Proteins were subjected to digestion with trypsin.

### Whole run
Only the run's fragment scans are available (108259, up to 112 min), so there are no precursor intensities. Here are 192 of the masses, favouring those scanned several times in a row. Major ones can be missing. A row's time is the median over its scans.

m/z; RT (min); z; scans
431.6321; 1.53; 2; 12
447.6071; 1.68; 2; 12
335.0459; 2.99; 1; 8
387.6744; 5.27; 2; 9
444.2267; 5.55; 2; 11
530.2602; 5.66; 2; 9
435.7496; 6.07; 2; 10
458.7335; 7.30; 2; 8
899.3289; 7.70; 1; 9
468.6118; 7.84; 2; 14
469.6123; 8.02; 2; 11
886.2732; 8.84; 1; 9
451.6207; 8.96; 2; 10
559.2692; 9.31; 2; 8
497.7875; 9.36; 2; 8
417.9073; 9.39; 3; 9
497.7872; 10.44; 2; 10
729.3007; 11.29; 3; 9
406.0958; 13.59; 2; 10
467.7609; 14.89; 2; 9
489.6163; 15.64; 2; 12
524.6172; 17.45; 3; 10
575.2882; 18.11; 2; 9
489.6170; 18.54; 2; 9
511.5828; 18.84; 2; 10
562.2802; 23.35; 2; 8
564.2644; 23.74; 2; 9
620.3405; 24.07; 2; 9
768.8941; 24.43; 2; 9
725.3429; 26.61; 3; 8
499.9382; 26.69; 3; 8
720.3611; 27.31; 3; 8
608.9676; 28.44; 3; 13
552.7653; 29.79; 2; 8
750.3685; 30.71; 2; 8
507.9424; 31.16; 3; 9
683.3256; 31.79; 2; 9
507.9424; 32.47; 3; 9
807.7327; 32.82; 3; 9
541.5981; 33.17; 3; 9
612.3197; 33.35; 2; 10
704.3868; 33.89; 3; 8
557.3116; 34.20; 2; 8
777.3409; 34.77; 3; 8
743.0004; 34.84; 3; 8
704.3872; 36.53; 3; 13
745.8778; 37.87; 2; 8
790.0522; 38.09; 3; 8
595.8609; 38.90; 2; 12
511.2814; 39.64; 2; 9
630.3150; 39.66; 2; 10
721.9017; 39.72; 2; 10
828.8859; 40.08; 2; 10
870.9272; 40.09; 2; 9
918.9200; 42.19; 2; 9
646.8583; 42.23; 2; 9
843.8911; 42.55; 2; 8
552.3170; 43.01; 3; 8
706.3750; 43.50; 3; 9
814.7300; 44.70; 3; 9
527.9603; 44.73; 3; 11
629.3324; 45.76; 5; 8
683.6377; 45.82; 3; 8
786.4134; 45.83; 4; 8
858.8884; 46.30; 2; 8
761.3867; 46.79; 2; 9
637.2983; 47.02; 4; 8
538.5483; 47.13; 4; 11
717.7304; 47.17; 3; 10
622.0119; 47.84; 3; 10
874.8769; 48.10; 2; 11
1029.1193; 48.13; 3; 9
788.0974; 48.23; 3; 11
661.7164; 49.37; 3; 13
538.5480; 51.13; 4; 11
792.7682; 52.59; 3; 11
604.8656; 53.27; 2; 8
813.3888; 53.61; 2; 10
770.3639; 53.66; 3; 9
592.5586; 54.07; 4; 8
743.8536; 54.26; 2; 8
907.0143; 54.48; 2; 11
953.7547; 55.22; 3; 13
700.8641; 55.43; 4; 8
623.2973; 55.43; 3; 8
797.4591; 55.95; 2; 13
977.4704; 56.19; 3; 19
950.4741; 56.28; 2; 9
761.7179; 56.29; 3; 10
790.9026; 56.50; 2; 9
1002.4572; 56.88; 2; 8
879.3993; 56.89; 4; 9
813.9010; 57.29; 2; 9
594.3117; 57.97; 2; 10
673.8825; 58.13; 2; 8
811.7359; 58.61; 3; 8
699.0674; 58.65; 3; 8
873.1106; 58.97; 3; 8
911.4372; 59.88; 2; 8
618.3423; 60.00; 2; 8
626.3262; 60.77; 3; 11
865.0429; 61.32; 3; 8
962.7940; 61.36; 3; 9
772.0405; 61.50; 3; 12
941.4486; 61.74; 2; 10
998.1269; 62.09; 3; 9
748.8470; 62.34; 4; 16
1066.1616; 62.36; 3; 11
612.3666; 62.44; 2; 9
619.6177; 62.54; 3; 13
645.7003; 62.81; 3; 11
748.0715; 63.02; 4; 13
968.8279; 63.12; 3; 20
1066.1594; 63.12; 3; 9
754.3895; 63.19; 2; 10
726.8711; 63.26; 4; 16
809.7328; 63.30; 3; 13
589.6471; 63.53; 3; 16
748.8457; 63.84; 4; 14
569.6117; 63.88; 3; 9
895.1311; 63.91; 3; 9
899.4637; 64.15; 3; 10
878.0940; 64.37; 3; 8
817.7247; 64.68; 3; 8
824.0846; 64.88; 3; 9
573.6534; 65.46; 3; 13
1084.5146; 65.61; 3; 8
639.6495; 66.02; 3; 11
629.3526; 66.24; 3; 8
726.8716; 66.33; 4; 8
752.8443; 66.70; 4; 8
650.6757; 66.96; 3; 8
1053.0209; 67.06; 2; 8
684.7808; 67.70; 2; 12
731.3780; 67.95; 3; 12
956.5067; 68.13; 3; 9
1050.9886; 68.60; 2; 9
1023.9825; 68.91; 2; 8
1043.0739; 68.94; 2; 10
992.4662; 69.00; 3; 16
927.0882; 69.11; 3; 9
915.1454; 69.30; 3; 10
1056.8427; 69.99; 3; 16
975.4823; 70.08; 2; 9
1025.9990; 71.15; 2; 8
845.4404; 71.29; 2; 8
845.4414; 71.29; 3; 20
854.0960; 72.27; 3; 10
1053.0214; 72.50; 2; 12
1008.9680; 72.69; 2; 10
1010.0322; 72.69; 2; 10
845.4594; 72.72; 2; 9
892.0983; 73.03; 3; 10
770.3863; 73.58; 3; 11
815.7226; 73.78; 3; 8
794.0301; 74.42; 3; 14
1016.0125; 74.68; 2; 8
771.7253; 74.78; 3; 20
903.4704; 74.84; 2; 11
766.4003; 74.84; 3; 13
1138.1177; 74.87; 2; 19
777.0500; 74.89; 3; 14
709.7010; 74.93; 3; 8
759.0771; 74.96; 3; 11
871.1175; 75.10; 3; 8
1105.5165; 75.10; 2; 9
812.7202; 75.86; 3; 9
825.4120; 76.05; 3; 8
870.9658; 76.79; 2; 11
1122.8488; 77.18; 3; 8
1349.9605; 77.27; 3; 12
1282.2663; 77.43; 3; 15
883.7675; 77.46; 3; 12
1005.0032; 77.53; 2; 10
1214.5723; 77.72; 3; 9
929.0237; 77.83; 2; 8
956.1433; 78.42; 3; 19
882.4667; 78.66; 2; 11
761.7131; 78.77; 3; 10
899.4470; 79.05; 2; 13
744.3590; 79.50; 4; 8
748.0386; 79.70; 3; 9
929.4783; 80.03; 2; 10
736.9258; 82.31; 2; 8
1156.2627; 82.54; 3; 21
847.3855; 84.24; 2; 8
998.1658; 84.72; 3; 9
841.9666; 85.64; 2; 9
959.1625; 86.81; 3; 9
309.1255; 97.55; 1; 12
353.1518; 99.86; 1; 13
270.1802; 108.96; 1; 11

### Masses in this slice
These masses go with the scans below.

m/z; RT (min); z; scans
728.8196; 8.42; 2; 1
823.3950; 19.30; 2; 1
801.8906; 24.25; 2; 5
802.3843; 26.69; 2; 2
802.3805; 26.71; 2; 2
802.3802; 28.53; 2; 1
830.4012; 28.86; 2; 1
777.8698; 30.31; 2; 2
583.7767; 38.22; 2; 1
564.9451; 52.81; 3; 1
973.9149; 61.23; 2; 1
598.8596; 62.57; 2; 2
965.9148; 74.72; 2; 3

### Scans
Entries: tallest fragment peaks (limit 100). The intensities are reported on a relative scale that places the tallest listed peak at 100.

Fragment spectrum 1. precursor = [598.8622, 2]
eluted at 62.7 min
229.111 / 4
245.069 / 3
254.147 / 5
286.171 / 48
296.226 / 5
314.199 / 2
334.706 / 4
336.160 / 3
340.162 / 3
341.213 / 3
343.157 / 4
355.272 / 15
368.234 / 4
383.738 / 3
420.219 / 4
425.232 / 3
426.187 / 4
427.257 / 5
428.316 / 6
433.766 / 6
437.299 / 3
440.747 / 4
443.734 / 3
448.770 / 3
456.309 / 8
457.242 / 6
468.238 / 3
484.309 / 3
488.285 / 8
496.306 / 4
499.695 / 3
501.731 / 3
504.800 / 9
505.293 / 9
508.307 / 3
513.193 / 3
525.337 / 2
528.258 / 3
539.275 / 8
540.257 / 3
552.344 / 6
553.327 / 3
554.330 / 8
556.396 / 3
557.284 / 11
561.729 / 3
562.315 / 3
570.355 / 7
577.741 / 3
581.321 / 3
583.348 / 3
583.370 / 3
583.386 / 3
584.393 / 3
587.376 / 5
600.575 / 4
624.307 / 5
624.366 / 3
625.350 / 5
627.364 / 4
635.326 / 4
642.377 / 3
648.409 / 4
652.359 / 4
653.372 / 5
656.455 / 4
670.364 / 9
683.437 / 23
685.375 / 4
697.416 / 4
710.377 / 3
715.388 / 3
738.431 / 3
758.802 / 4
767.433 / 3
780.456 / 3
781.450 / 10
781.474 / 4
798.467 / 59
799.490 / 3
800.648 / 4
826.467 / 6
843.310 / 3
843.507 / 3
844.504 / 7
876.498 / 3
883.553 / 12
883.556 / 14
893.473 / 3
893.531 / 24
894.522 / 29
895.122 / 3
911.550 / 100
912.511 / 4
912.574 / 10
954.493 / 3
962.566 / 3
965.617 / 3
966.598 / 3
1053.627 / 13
Peak assignments:
286.171	y3 +PVA
627.364	y6 +IDI
355.272	b3 +IKI
456.309	b4 +T
570.355	b5 +N
683.437	b6 +I
798.467	b7 +D
911.550	b8 +I
504.800	b9^2 +P
554.330	b10^2 +V
552.344	b5-18
553.327	b5-17
780.456	b7-18
781.450	b7-17
893.531	b8-18
894.522	b8-17
428.316	a4
883.553	a8
343.157	internal NID
425.232	internal DIPV
Peptide call: IKITNIDIPVA
Match confidence: 0.99

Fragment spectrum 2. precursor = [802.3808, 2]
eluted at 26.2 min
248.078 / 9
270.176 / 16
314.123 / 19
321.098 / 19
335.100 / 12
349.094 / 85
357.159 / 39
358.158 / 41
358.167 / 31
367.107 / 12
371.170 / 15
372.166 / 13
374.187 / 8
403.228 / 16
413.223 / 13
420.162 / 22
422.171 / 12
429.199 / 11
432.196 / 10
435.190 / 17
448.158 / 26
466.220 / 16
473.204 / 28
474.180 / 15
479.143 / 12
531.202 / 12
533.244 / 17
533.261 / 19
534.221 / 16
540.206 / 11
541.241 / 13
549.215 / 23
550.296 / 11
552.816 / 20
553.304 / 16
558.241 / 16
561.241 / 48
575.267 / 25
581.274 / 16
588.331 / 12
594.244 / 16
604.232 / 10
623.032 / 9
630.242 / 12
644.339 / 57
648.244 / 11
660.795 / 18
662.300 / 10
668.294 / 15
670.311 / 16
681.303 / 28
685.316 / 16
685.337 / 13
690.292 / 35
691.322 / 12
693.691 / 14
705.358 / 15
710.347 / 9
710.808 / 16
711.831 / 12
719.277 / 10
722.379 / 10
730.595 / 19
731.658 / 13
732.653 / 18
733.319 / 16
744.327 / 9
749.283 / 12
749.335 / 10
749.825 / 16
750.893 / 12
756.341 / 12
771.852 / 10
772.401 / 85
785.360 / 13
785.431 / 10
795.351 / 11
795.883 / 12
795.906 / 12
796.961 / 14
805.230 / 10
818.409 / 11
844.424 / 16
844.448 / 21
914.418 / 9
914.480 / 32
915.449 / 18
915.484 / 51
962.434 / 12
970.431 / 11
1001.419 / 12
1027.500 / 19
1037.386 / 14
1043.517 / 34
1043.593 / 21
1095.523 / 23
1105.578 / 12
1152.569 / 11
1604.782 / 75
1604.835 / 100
Peak assignments:
644.339	y6
772.401	y7 +Q
914.480	y9 +AA
1043.517	y10 +Q(+0.98)
349.094	b3 +MGC(+57.02)
448.158	b4 +V
561.241	b5 +I
690.292	b6 +Q(+0.98)
321.098	a3
662.300	a6
Peptide call: MGC(+57.02)VIQ(+0.98)AAQGQNVAR
Match confidence: 0.45

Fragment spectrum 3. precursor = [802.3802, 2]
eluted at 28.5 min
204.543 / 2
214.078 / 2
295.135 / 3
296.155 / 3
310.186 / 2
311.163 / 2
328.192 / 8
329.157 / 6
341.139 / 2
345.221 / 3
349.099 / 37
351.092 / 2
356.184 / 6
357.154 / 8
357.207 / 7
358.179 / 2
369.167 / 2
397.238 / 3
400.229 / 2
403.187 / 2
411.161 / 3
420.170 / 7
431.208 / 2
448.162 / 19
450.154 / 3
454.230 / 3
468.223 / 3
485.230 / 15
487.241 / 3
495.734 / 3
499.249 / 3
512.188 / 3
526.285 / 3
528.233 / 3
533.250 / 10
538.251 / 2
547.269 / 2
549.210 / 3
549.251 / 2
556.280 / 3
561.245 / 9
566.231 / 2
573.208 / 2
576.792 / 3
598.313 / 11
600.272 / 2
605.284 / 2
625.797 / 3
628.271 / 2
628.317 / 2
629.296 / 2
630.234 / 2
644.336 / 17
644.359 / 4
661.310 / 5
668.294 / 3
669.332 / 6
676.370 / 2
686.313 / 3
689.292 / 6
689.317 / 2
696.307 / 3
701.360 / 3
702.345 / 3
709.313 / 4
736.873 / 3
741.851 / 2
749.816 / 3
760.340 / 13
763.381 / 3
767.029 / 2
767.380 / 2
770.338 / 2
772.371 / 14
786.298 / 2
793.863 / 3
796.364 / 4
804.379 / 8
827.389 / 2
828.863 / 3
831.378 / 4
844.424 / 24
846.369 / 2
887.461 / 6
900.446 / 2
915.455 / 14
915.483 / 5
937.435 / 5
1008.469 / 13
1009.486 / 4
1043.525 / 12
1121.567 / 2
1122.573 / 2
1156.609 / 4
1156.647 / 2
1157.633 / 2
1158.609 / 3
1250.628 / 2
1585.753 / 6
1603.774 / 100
Peak assignments:
345.221	y3 +VAR
644.336	y6 +GQN
844.424	y8 +AQ(+0.98)
915.455	y9 +A
1043.525	y10 +Q
1156.609	y11 +I
736.873	y14^2 +GC(+57.02)V
349.099	b3 +MGC(+57.02)
448.162	b4 +V
561.245	b5 +I
689.317	b6 +Q
760.340	b7 +A
831.378	b8 +A
328.192	y3-17
827.389	y8-17
420.170	a4
533.250	a5
661.310	a6
793.863	precursor-17^2
Peptide call: MGC(+57.02)VIQAAQ(+0.98)GQNVAR
Match confidence: 0.95

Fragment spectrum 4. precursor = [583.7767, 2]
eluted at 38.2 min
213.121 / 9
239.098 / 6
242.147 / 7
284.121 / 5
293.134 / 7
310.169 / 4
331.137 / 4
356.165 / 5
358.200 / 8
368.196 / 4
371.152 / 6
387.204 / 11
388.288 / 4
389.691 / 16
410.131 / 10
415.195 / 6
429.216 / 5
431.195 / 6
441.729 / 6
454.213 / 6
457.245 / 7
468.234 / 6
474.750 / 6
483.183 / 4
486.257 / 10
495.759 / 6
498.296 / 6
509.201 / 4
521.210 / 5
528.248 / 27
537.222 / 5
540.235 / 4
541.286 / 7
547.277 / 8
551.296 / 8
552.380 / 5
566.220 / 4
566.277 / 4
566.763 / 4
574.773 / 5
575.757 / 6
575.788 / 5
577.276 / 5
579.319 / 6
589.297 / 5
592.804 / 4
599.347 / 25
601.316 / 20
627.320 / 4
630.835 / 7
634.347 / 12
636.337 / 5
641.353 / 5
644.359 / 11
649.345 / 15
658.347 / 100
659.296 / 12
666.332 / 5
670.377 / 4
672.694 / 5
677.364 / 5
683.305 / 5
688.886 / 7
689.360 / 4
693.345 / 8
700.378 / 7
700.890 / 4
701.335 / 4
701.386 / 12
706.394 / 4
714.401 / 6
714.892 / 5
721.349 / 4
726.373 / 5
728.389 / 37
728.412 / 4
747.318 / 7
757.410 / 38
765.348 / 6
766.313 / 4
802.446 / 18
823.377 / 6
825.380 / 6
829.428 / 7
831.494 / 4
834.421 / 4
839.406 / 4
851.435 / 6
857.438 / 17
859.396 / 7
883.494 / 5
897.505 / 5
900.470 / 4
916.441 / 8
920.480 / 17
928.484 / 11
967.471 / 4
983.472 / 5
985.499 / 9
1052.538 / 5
Peak assignments:
387.204	y3 +PRD
601.316	y5 +LT
658.347	y6 +G
757.410	y7 +V
920.480	y8 +Y
410.131	b3 +DMY
509.201	b4 +V
566.220	b5 +G
859.396	b8-18
574.773	precursor-18^2
Peptide call: DMYVGLTPRD
Match confidence: 0.98

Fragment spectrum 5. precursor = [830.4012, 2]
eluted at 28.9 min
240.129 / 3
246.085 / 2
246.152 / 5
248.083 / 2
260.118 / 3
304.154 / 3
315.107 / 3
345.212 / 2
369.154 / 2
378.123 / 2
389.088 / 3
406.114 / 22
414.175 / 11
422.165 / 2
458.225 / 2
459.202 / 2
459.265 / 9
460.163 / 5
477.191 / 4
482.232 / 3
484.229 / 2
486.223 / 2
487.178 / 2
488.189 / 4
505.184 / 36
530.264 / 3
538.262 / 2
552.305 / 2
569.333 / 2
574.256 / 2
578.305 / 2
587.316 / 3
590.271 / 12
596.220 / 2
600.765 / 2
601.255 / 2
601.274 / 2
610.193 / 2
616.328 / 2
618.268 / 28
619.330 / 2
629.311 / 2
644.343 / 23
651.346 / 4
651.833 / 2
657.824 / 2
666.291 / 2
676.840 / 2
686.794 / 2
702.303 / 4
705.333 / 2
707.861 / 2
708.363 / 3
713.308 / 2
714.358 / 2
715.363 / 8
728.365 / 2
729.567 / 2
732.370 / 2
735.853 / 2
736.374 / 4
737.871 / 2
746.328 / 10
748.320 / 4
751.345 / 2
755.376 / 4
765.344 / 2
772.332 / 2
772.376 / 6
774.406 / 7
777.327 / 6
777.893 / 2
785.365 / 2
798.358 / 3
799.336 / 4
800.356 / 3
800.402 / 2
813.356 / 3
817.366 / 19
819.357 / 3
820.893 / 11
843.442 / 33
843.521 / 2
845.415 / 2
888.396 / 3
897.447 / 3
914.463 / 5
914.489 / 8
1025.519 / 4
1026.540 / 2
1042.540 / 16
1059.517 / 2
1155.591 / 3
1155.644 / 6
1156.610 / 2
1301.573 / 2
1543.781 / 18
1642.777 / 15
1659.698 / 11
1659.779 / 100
Peak assignments:
246.152	y2 +AR
459.265	y4 +NV
587.316	y5 +Q
644.343	y6 +G
843.442	y8 +AQ
914.489	y9 +A
1042.540	y10 +Q
1155.644	y11 +I
578.305	y11^2
707.861	y13^2 +C(+57.02)V
736.374	y14^2 +G
246.085	b2 +(+57.02)-MG
406.114	b3 +C(+57.02)
505.184	b4 +V
618.268	b5 +I
746.328	b6 +Q
817.366	b7 +A
888.396	b8 +A
755.376	y7-17
897.447	y9-17
1025.519	y10-17
619.330	y12-17^2
487.178	b4-18
800.356	b7-17
378.123	a3
477.191	a4
708.363	y13^2 iso1
Peptide call: (+57.02)-MGC(+57.02)VIQAAQGQNVAR
Match confidence: 0.85

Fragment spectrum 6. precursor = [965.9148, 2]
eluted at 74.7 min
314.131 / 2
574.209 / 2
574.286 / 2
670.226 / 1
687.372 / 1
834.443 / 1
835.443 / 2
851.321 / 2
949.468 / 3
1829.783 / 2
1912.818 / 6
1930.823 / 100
Peak assignments:
574.286	y5
687.372	y6 +L
834.443	y7 +F
949.468	y8 +D
1829.783	y15
314.131	b3 +TPD
574.209	b5 +ME
851.321	b7 +NY
1930.823	precursor
Peptide call: TPDMENYMDFLNGEVR
Match confidence: 0.90

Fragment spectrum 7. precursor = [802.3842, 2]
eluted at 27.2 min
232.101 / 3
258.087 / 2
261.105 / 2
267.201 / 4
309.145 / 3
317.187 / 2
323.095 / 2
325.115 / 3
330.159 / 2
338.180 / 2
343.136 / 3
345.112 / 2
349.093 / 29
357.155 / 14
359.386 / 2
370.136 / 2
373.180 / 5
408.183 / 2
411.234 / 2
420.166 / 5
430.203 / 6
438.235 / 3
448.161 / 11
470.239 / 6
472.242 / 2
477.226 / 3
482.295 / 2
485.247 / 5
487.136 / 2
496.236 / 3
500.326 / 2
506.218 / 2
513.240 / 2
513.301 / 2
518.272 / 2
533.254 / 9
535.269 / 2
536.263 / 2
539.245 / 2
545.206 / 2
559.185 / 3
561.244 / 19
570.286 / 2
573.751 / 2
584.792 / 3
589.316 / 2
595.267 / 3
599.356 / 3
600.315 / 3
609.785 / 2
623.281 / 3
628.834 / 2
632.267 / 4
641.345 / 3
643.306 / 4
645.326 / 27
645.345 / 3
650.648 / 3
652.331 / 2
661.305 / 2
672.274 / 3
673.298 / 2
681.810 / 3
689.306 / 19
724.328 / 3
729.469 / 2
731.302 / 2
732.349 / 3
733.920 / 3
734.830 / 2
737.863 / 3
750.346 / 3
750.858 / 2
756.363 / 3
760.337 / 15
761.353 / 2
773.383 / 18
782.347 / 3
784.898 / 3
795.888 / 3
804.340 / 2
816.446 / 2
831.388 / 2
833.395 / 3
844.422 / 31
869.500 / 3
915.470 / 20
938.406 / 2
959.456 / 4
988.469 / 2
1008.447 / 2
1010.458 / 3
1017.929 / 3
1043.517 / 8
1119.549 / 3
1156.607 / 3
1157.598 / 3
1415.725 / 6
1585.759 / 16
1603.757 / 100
The same precursor as scan 3. A modification may sit on another residue here, which would move the fragments between the two sites. The peaks in common include that scan's b5, b6, b7, b8, y8, y9, y10 and y11.
Peak assignments:
645.326	y6
773.383	y7 +Q
844.422	y8 +A
915.470	y9 +A
1043.517	y10 +Q
1156.607	y11 +I
1415.725	y13 +C(+57.02)V
349.093	b3 +MGC(+57.02)
448.161	b4 +V
561.244	b5 +I
689.306	b6 +Q
760.337	b7 +A
831.388	b8 +A
959.456	b9 +Q
756.363	y7-17
570.286	y11-17^2
672.274	b6-17
533.254	a5
732.349	a7
1603.757	precursor
Peptide call: MGC(+57.02)VIQAAQGQ(+0.98)NVAR
Match confidence: 0.60
Close rivals: MGC(+57.02)VIQAAQGQN(+0.98)VAR (0.35)

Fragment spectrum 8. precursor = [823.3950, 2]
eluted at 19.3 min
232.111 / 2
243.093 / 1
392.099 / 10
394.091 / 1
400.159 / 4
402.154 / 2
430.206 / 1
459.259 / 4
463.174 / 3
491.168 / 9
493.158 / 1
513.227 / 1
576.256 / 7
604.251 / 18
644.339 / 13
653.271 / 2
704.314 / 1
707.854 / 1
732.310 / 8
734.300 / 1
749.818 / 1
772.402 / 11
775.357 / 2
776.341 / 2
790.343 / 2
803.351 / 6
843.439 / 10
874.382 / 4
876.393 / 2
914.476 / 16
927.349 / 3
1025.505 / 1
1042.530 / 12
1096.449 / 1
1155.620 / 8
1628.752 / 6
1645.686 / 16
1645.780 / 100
Compared with scan 5, this peptide measures about 14.01 Da lighter. Recurring here: that scan's y4, y6, y8, y9, y10, y11 and y13^2. Moved by the same mass: that scan's b3 to 392.099, b4 to 491.168, b5 to 604.251, b6 to 732.310, b7 to 803.351.
Peak assignments:
459.259	y4
644.339	y6 +GQ
772.402	y7 +Q
843.439	y8 +A
914.476	y9 +A
1042.530	y10 +Q
1155.620	y11 +I
707.854	y13^2 +C(+57.02)V
392.099	b3 +(+43.01)-MGC(+57.02)
491.168	b4 +V
604.251	b5 +I
732.310	b6 +Q
803.351	b7 +A
874.382	b8 +A
1025.505	y10-17
463.174	a4
576.256	a5
704.314	a6
775.357	a7
1645.780	precursor
430.206	internal GC(+57.02)VI
Peptide call: (+43.01)-MGC(+57.02)VIQAAQGQNVAR
Match confidence: 0.85

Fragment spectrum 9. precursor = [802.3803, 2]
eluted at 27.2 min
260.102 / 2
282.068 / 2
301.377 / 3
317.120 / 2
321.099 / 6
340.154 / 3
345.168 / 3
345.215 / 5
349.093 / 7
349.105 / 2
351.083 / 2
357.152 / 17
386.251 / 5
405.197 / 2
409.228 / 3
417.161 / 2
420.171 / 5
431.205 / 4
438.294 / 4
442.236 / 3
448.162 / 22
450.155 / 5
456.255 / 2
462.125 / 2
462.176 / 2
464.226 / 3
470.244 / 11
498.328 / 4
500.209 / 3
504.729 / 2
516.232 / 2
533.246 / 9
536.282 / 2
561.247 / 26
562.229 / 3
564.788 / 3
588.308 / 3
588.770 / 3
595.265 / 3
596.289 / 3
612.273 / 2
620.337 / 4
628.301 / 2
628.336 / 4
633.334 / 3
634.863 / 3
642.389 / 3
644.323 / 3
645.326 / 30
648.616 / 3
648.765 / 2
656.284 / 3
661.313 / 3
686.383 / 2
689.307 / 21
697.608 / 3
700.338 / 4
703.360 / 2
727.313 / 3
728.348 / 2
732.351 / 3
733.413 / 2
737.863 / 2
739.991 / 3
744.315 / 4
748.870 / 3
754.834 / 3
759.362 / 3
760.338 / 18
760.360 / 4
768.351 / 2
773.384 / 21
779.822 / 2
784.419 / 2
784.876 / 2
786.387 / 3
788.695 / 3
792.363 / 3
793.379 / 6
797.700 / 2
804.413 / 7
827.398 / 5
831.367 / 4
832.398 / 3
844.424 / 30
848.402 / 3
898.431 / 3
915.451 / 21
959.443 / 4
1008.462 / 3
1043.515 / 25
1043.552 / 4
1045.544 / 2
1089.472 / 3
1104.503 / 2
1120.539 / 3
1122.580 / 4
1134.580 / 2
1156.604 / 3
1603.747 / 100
The same precursor as scan 3. A modification may sit on another residue here, which would move the fragments between the two sites. Shared peaks include scan 3's b6, b7, b8, y3, y8, y9, y10 and y11.
Peak assignments:
345.215	y3 +VAR
588.308	y5 +Q(+0.98)N
645.326	y6 +G
773.384	y7 +Q
844.424	y8 +A
915.451	y9 +A
1043.515	y10 +Q
1156.604	y11 +I
628.336	y12^2 +V
349.105	b3 +MGC(+57.02)
448.162	b4 +V
561.247	b5 +I
689.307	b6 +Q
760.338	b7 +A
831.367	b8 +A
959.443	b9 +Q
442.236	y4-17
628.301	y6-17
827.398	y8-17
898.431	y9-17
728.348	y14-17^2
321.099	a3
420.171	a4
661.313	a6
732.351	a7
793.379	precursor-18^2
1603.747	precursor
260.102	internal C(+57.02)V
Peptide call: MGC(+57.02)VIQAAQGQ(+0.98)NVAR
Match confidence: 0.55
Close rivals: MGC(+57.02)VIQAAQGQN(+0.98)VAR (0.40)

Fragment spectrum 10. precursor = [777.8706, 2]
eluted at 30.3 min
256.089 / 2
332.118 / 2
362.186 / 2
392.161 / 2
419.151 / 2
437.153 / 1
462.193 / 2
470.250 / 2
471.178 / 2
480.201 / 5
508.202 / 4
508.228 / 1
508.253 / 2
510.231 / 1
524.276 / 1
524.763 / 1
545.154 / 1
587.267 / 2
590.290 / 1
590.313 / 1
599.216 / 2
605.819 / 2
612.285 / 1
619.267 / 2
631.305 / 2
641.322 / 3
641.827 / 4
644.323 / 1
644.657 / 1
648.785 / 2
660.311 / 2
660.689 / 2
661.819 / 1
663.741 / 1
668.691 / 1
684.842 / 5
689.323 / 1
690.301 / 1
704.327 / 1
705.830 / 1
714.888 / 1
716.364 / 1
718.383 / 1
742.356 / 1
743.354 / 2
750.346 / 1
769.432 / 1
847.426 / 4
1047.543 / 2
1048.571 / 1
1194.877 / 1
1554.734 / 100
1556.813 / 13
Peak assignments:
590.290	y5
718.383	y6 +K
847.426	y7 +E
1047.543	y9 +SI
524.276	y9^2
641.322	y11^2 +YA
684.842	y12^2 +S
742.356	y13^2 +D
508.202	b5
256.089	b3-18
419.151	b4-18
690.301	b7-18
1554.734	precursor
641.827	y11^2 iso1
Peptide call: ADSYASIEKDAWAK
Match confidence: 0.90

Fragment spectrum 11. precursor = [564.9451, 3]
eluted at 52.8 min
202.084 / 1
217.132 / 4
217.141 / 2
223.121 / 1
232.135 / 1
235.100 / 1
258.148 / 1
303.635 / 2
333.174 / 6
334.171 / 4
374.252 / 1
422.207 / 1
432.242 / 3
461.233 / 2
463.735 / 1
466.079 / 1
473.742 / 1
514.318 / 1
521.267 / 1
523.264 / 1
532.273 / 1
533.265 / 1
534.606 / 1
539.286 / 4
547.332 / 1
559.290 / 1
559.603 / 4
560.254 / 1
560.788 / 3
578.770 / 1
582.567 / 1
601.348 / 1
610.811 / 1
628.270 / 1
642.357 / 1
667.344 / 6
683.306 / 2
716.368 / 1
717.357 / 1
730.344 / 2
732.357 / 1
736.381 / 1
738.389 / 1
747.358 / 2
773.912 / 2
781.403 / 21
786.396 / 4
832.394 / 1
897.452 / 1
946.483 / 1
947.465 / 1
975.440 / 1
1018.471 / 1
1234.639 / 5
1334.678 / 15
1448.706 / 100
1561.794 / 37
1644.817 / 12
Peak assignments:
333.174	y3 +GEK
432.242	y4 +V
747.358	y6 +EW
560.788	y9^2 +PLY
667.344	y11^2 +GR
1448.706	y12 +D
1561.794	y13 +I
781.403	y13^2
521.267	y13^3
946.483	b8
473.742	b8^2
730.344	y6-17
Peptide call: MIDGRPLYEWVGEK
Match confidence: 0.99

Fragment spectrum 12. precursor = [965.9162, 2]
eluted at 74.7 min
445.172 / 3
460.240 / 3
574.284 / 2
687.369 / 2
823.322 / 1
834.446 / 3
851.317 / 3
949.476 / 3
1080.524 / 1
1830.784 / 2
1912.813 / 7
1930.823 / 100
The same precursor as scan 6 and at about the same time. Recurring here: scan 6's b7, y5, y6, y7 and y8.
Peak assignments:
460.240	y4
574.284	y5 +N
687.369	y6 +L
834.446	y7 +F
949.476	y8 +D
1080.524	y9 +M
445.172	b4
851.317	b7 +ENY
823.322	a7
1930.823	precursor
Peptide call: TPDMENYMDFLNGEVR
Match confidence: 0.90

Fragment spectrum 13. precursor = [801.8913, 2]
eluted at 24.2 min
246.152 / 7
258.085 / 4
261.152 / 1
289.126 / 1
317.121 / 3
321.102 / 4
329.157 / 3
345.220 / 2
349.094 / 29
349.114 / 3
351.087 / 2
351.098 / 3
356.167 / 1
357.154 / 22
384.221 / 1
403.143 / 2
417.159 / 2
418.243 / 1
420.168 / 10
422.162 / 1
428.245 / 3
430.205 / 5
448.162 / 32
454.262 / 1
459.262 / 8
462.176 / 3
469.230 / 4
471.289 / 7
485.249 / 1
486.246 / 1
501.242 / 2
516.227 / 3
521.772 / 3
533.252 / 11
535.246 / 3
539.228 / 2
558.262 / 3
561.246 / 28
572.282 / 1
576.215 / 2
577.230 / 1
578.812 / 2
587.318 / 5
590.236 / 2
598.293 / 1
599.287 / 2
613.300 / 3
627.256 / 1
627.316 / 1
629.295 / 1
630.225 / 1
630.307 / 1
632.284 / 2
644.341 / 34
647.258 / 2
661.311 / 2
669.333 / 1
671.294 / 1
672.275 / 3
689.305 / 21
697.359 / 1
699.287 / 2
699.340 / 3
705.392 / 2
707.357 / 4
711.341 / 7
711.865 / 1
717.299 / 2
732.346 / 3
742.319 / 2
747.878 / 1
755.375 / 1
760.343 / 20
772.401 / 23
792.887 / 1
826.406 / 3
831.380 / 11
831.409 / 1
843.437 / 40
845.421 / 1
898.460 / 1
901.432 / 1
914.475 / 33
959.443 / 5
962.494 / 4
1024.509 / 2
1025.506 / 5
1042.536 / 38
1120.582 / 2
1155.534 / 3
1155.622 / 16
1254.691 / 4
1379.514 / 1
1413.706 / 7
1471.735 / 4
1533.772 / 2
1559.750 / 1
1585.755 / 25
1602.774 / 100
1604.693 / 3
Relative to scan 5, the neutral mass is about 57.02 Da lighter. Recurring here: that scan's y2, y4, y5, y6, y8, y9, y10 and y11. Moved by the same mass: scan 5's b3 to 349.094, b4 to 448.162, b5 to 561.246, b6 to 689.305, b7 to 760.343.
Peak assignments:
246.152	y2 +AR
345.220	y3 +V
459.262	y4 +N
587.318	y5 +Q
644.341	y6 +G
772.401	y7 +Q
843.437	y8 +A
914.475	y9 +A
1042.536	y10 +Q
521.772	y10^2
1155.622	y11 +I
1254.691	y12 +V
1471.735	y14 +GC(+57.02)
349.094	b3 +MGC(+57.02)
448.162	b4 +V
561.246	b5 +I
689.305	b6 +Q
760.343	b7 +A
831.380	b8 +A
959.443	b9 +Q
627.316	y6-17
755.375	y7-17
826.406	y8-17
1025.506	y10-17
699.340	y13-17^2
671.294	b6-18
672.275	b6-17
742.319	b7-18
321.102	a3
420.168	a4
533.252	a5
661.311	a6
732.346	a7
792.887	precursor-18^2
1602.774	precursor
384.221	internal IQAA
501.242	internal C(+57.02)VIQ
Peptide call: MGC(+57.02)VIQAAQGQNVAR
Match confidence: 0.99

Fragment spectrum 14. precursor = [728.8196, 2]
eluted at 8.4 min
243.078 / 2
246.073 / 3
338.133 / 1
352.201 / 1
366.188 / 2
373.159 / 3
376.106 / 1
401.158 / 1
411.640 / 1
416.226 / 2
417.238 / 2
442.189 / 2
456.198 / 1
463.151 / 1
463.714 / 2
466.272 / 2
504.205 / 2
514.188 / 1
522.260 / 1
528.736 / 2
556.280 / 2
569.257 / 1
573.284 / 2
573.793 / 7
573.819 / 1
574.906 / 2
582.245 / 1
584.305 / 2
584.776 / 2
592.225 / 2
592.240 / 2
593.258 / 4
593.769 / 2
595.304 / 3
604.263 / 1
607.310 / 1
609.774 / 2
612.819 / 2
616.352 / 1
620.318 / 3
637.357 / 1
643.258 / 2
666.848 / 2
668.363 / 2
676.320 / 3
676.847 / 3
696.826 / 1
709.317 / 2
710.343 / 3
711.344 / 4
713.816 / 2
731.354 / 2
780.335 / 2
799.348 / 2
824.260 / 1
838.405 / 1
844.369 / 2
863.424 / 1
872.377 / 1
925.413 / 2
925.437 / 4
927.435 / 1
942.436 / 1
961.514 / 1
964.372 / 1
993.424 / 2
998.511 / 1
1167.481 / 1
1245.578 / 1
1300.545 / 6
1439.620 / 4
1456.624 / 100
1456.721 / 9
Peak assignments:
466.272	y3 +YRK
710.343	y5 +DE
838.405	y6 +Q
925.437	y7 +S
528.736	y8^2 +M
593.258	y9^2 +E
1300.545	y10 +D
514.188	b5-18
1456.624	precursor
Peptide call: GVDEMSQDEYRK
Match confidence: 0.90

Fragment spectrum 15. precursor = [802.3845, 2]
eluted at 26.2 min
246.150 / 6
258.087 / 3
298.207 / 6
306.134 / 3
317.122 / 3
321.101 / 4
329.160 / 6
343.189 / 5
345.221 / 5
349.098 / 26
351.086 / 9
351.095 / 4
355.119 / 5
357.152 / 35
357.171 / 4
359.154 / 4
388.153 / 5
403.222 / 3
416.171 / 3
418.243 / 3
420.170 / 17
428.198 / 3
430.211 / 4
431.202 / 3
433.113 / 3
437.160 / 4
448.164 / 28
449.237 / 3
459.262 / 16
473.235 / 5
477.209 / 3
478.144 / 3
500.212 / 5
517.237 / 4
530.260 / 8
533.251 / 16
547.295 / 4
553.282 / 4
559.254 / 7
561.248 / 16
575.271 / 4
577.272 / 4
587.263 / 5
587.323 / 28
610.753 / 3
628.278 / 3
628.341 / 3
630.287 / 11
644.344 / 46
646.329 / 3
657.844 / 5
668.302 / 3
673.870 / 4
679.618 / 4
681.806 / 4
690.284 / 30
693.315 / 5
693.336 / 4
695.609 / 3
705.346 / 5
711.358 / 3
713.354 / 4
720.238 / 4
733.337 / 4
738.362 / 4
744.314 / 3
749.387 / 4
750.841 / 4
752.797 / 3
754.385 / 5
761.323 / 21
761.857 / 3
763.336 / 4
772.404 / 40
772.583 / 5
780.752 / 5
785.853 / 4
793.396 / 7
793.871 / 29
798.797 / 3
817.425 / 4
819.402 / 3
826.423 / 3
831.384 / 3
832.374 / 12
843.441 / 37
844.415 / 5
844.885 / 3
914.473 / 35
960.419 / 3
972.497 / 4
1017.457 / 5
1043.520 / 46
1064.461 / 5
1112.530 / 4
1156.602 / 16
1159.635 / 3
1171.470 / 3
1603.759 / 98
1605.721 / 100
Same precursor as scan 3, but 2 min earlier. A modification may sit on another residue here, which would move the fragments between the two sites. Shared peaks include scan 3's b3, b4, b5, y3, y6, y10 and y11.
Peak assignments:
345.221	y3 +VAR
459.262	y4 +N
587.323	y5 +Q
644.344	y6 +G
772.404	y7 +Q
843.441	y8 +A
914.473	y9 +A
1043.520	y10 +Q(+0.98)
1156.602	y11 +I
628.341	y12^2 +V
349.098	b3 +MGC(+57.02)
448.164	b4 +V
561.248	b5 +I
690.284	b6 +Q(+0.98)
761.323	b7 +A
832.374	b8 +A
960.419	b9 +Q
1017.457	b10 +G
826.423	y8-17
449.237	y9-17^2
744.314	b7-17
321.101	a3
420.170	a4
533.251	a5
733.337	a7
793.396	precursor-18^2
793.871	precursor-17^2
1603.759	precursor
430.211	internal GC(+57.02)VI
Peptide call: MGC(+57.02)VIQ(+0.98)AAQGQNVAR
Match confidence: 0.99

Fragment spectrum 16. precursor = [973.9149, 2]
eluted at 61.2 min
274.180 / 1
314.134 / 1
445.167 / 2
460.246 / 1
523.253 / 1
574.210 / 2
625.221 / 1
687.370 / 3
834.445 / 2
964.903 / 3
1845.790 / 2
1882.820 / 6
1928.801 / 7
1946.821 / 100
Against scan 12, the neutral mass is about 16.00 Da heavier. Recurring here: that scan's b4, y4, y6 and y7.
Peak assignments:
274.180	y2 +VR
460.246	y4 +GE
687.370	y6 +LN
834.445	y7 +F
1845.790	y15
314.134	b3 +TPD
445.167	b4 +M
574.210	b5 +E
964.903	precursor-18^2
Peptide call: TPDMENYM(+15.99)DFLNGEVR
Match confidence: 0.90

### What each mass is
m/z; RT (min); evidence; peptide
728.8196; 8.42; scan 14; GVDEMSQDEYRK
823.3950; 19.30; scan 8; (+43.01)-MGC(+57.02)VIQAAQGQNVAR
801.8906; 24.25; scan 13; MGC(+57.02)VIQAAQGQNVAR
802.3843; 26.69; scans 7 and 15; MGC(+57.02)VIQ(+0.98)AAQGQNVAR
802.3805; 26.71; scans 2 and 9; MGC(+57.02)VIQAAQGQ(+0.98)NVAR (site uncertain)
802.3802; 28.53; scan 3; MGC(+57.02)VIQAAQ(+0.98)GQNVAR
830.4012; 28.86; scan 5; (+57.02)-MGC(+57.02)VIQAAQGQNVAR
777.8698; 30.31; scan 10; ADSYASIEKDAWAK
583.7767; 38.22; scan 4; DMYVGLTPRD
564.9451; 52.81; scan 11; MIDGRPLYEWVGEK
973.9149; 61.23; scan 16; TPDMENYM(+15.99)DFLNGEVR
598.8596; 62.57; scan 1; IKITNIDIPVA
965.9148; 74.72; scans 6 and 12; TPDMENYMDFLNGEVR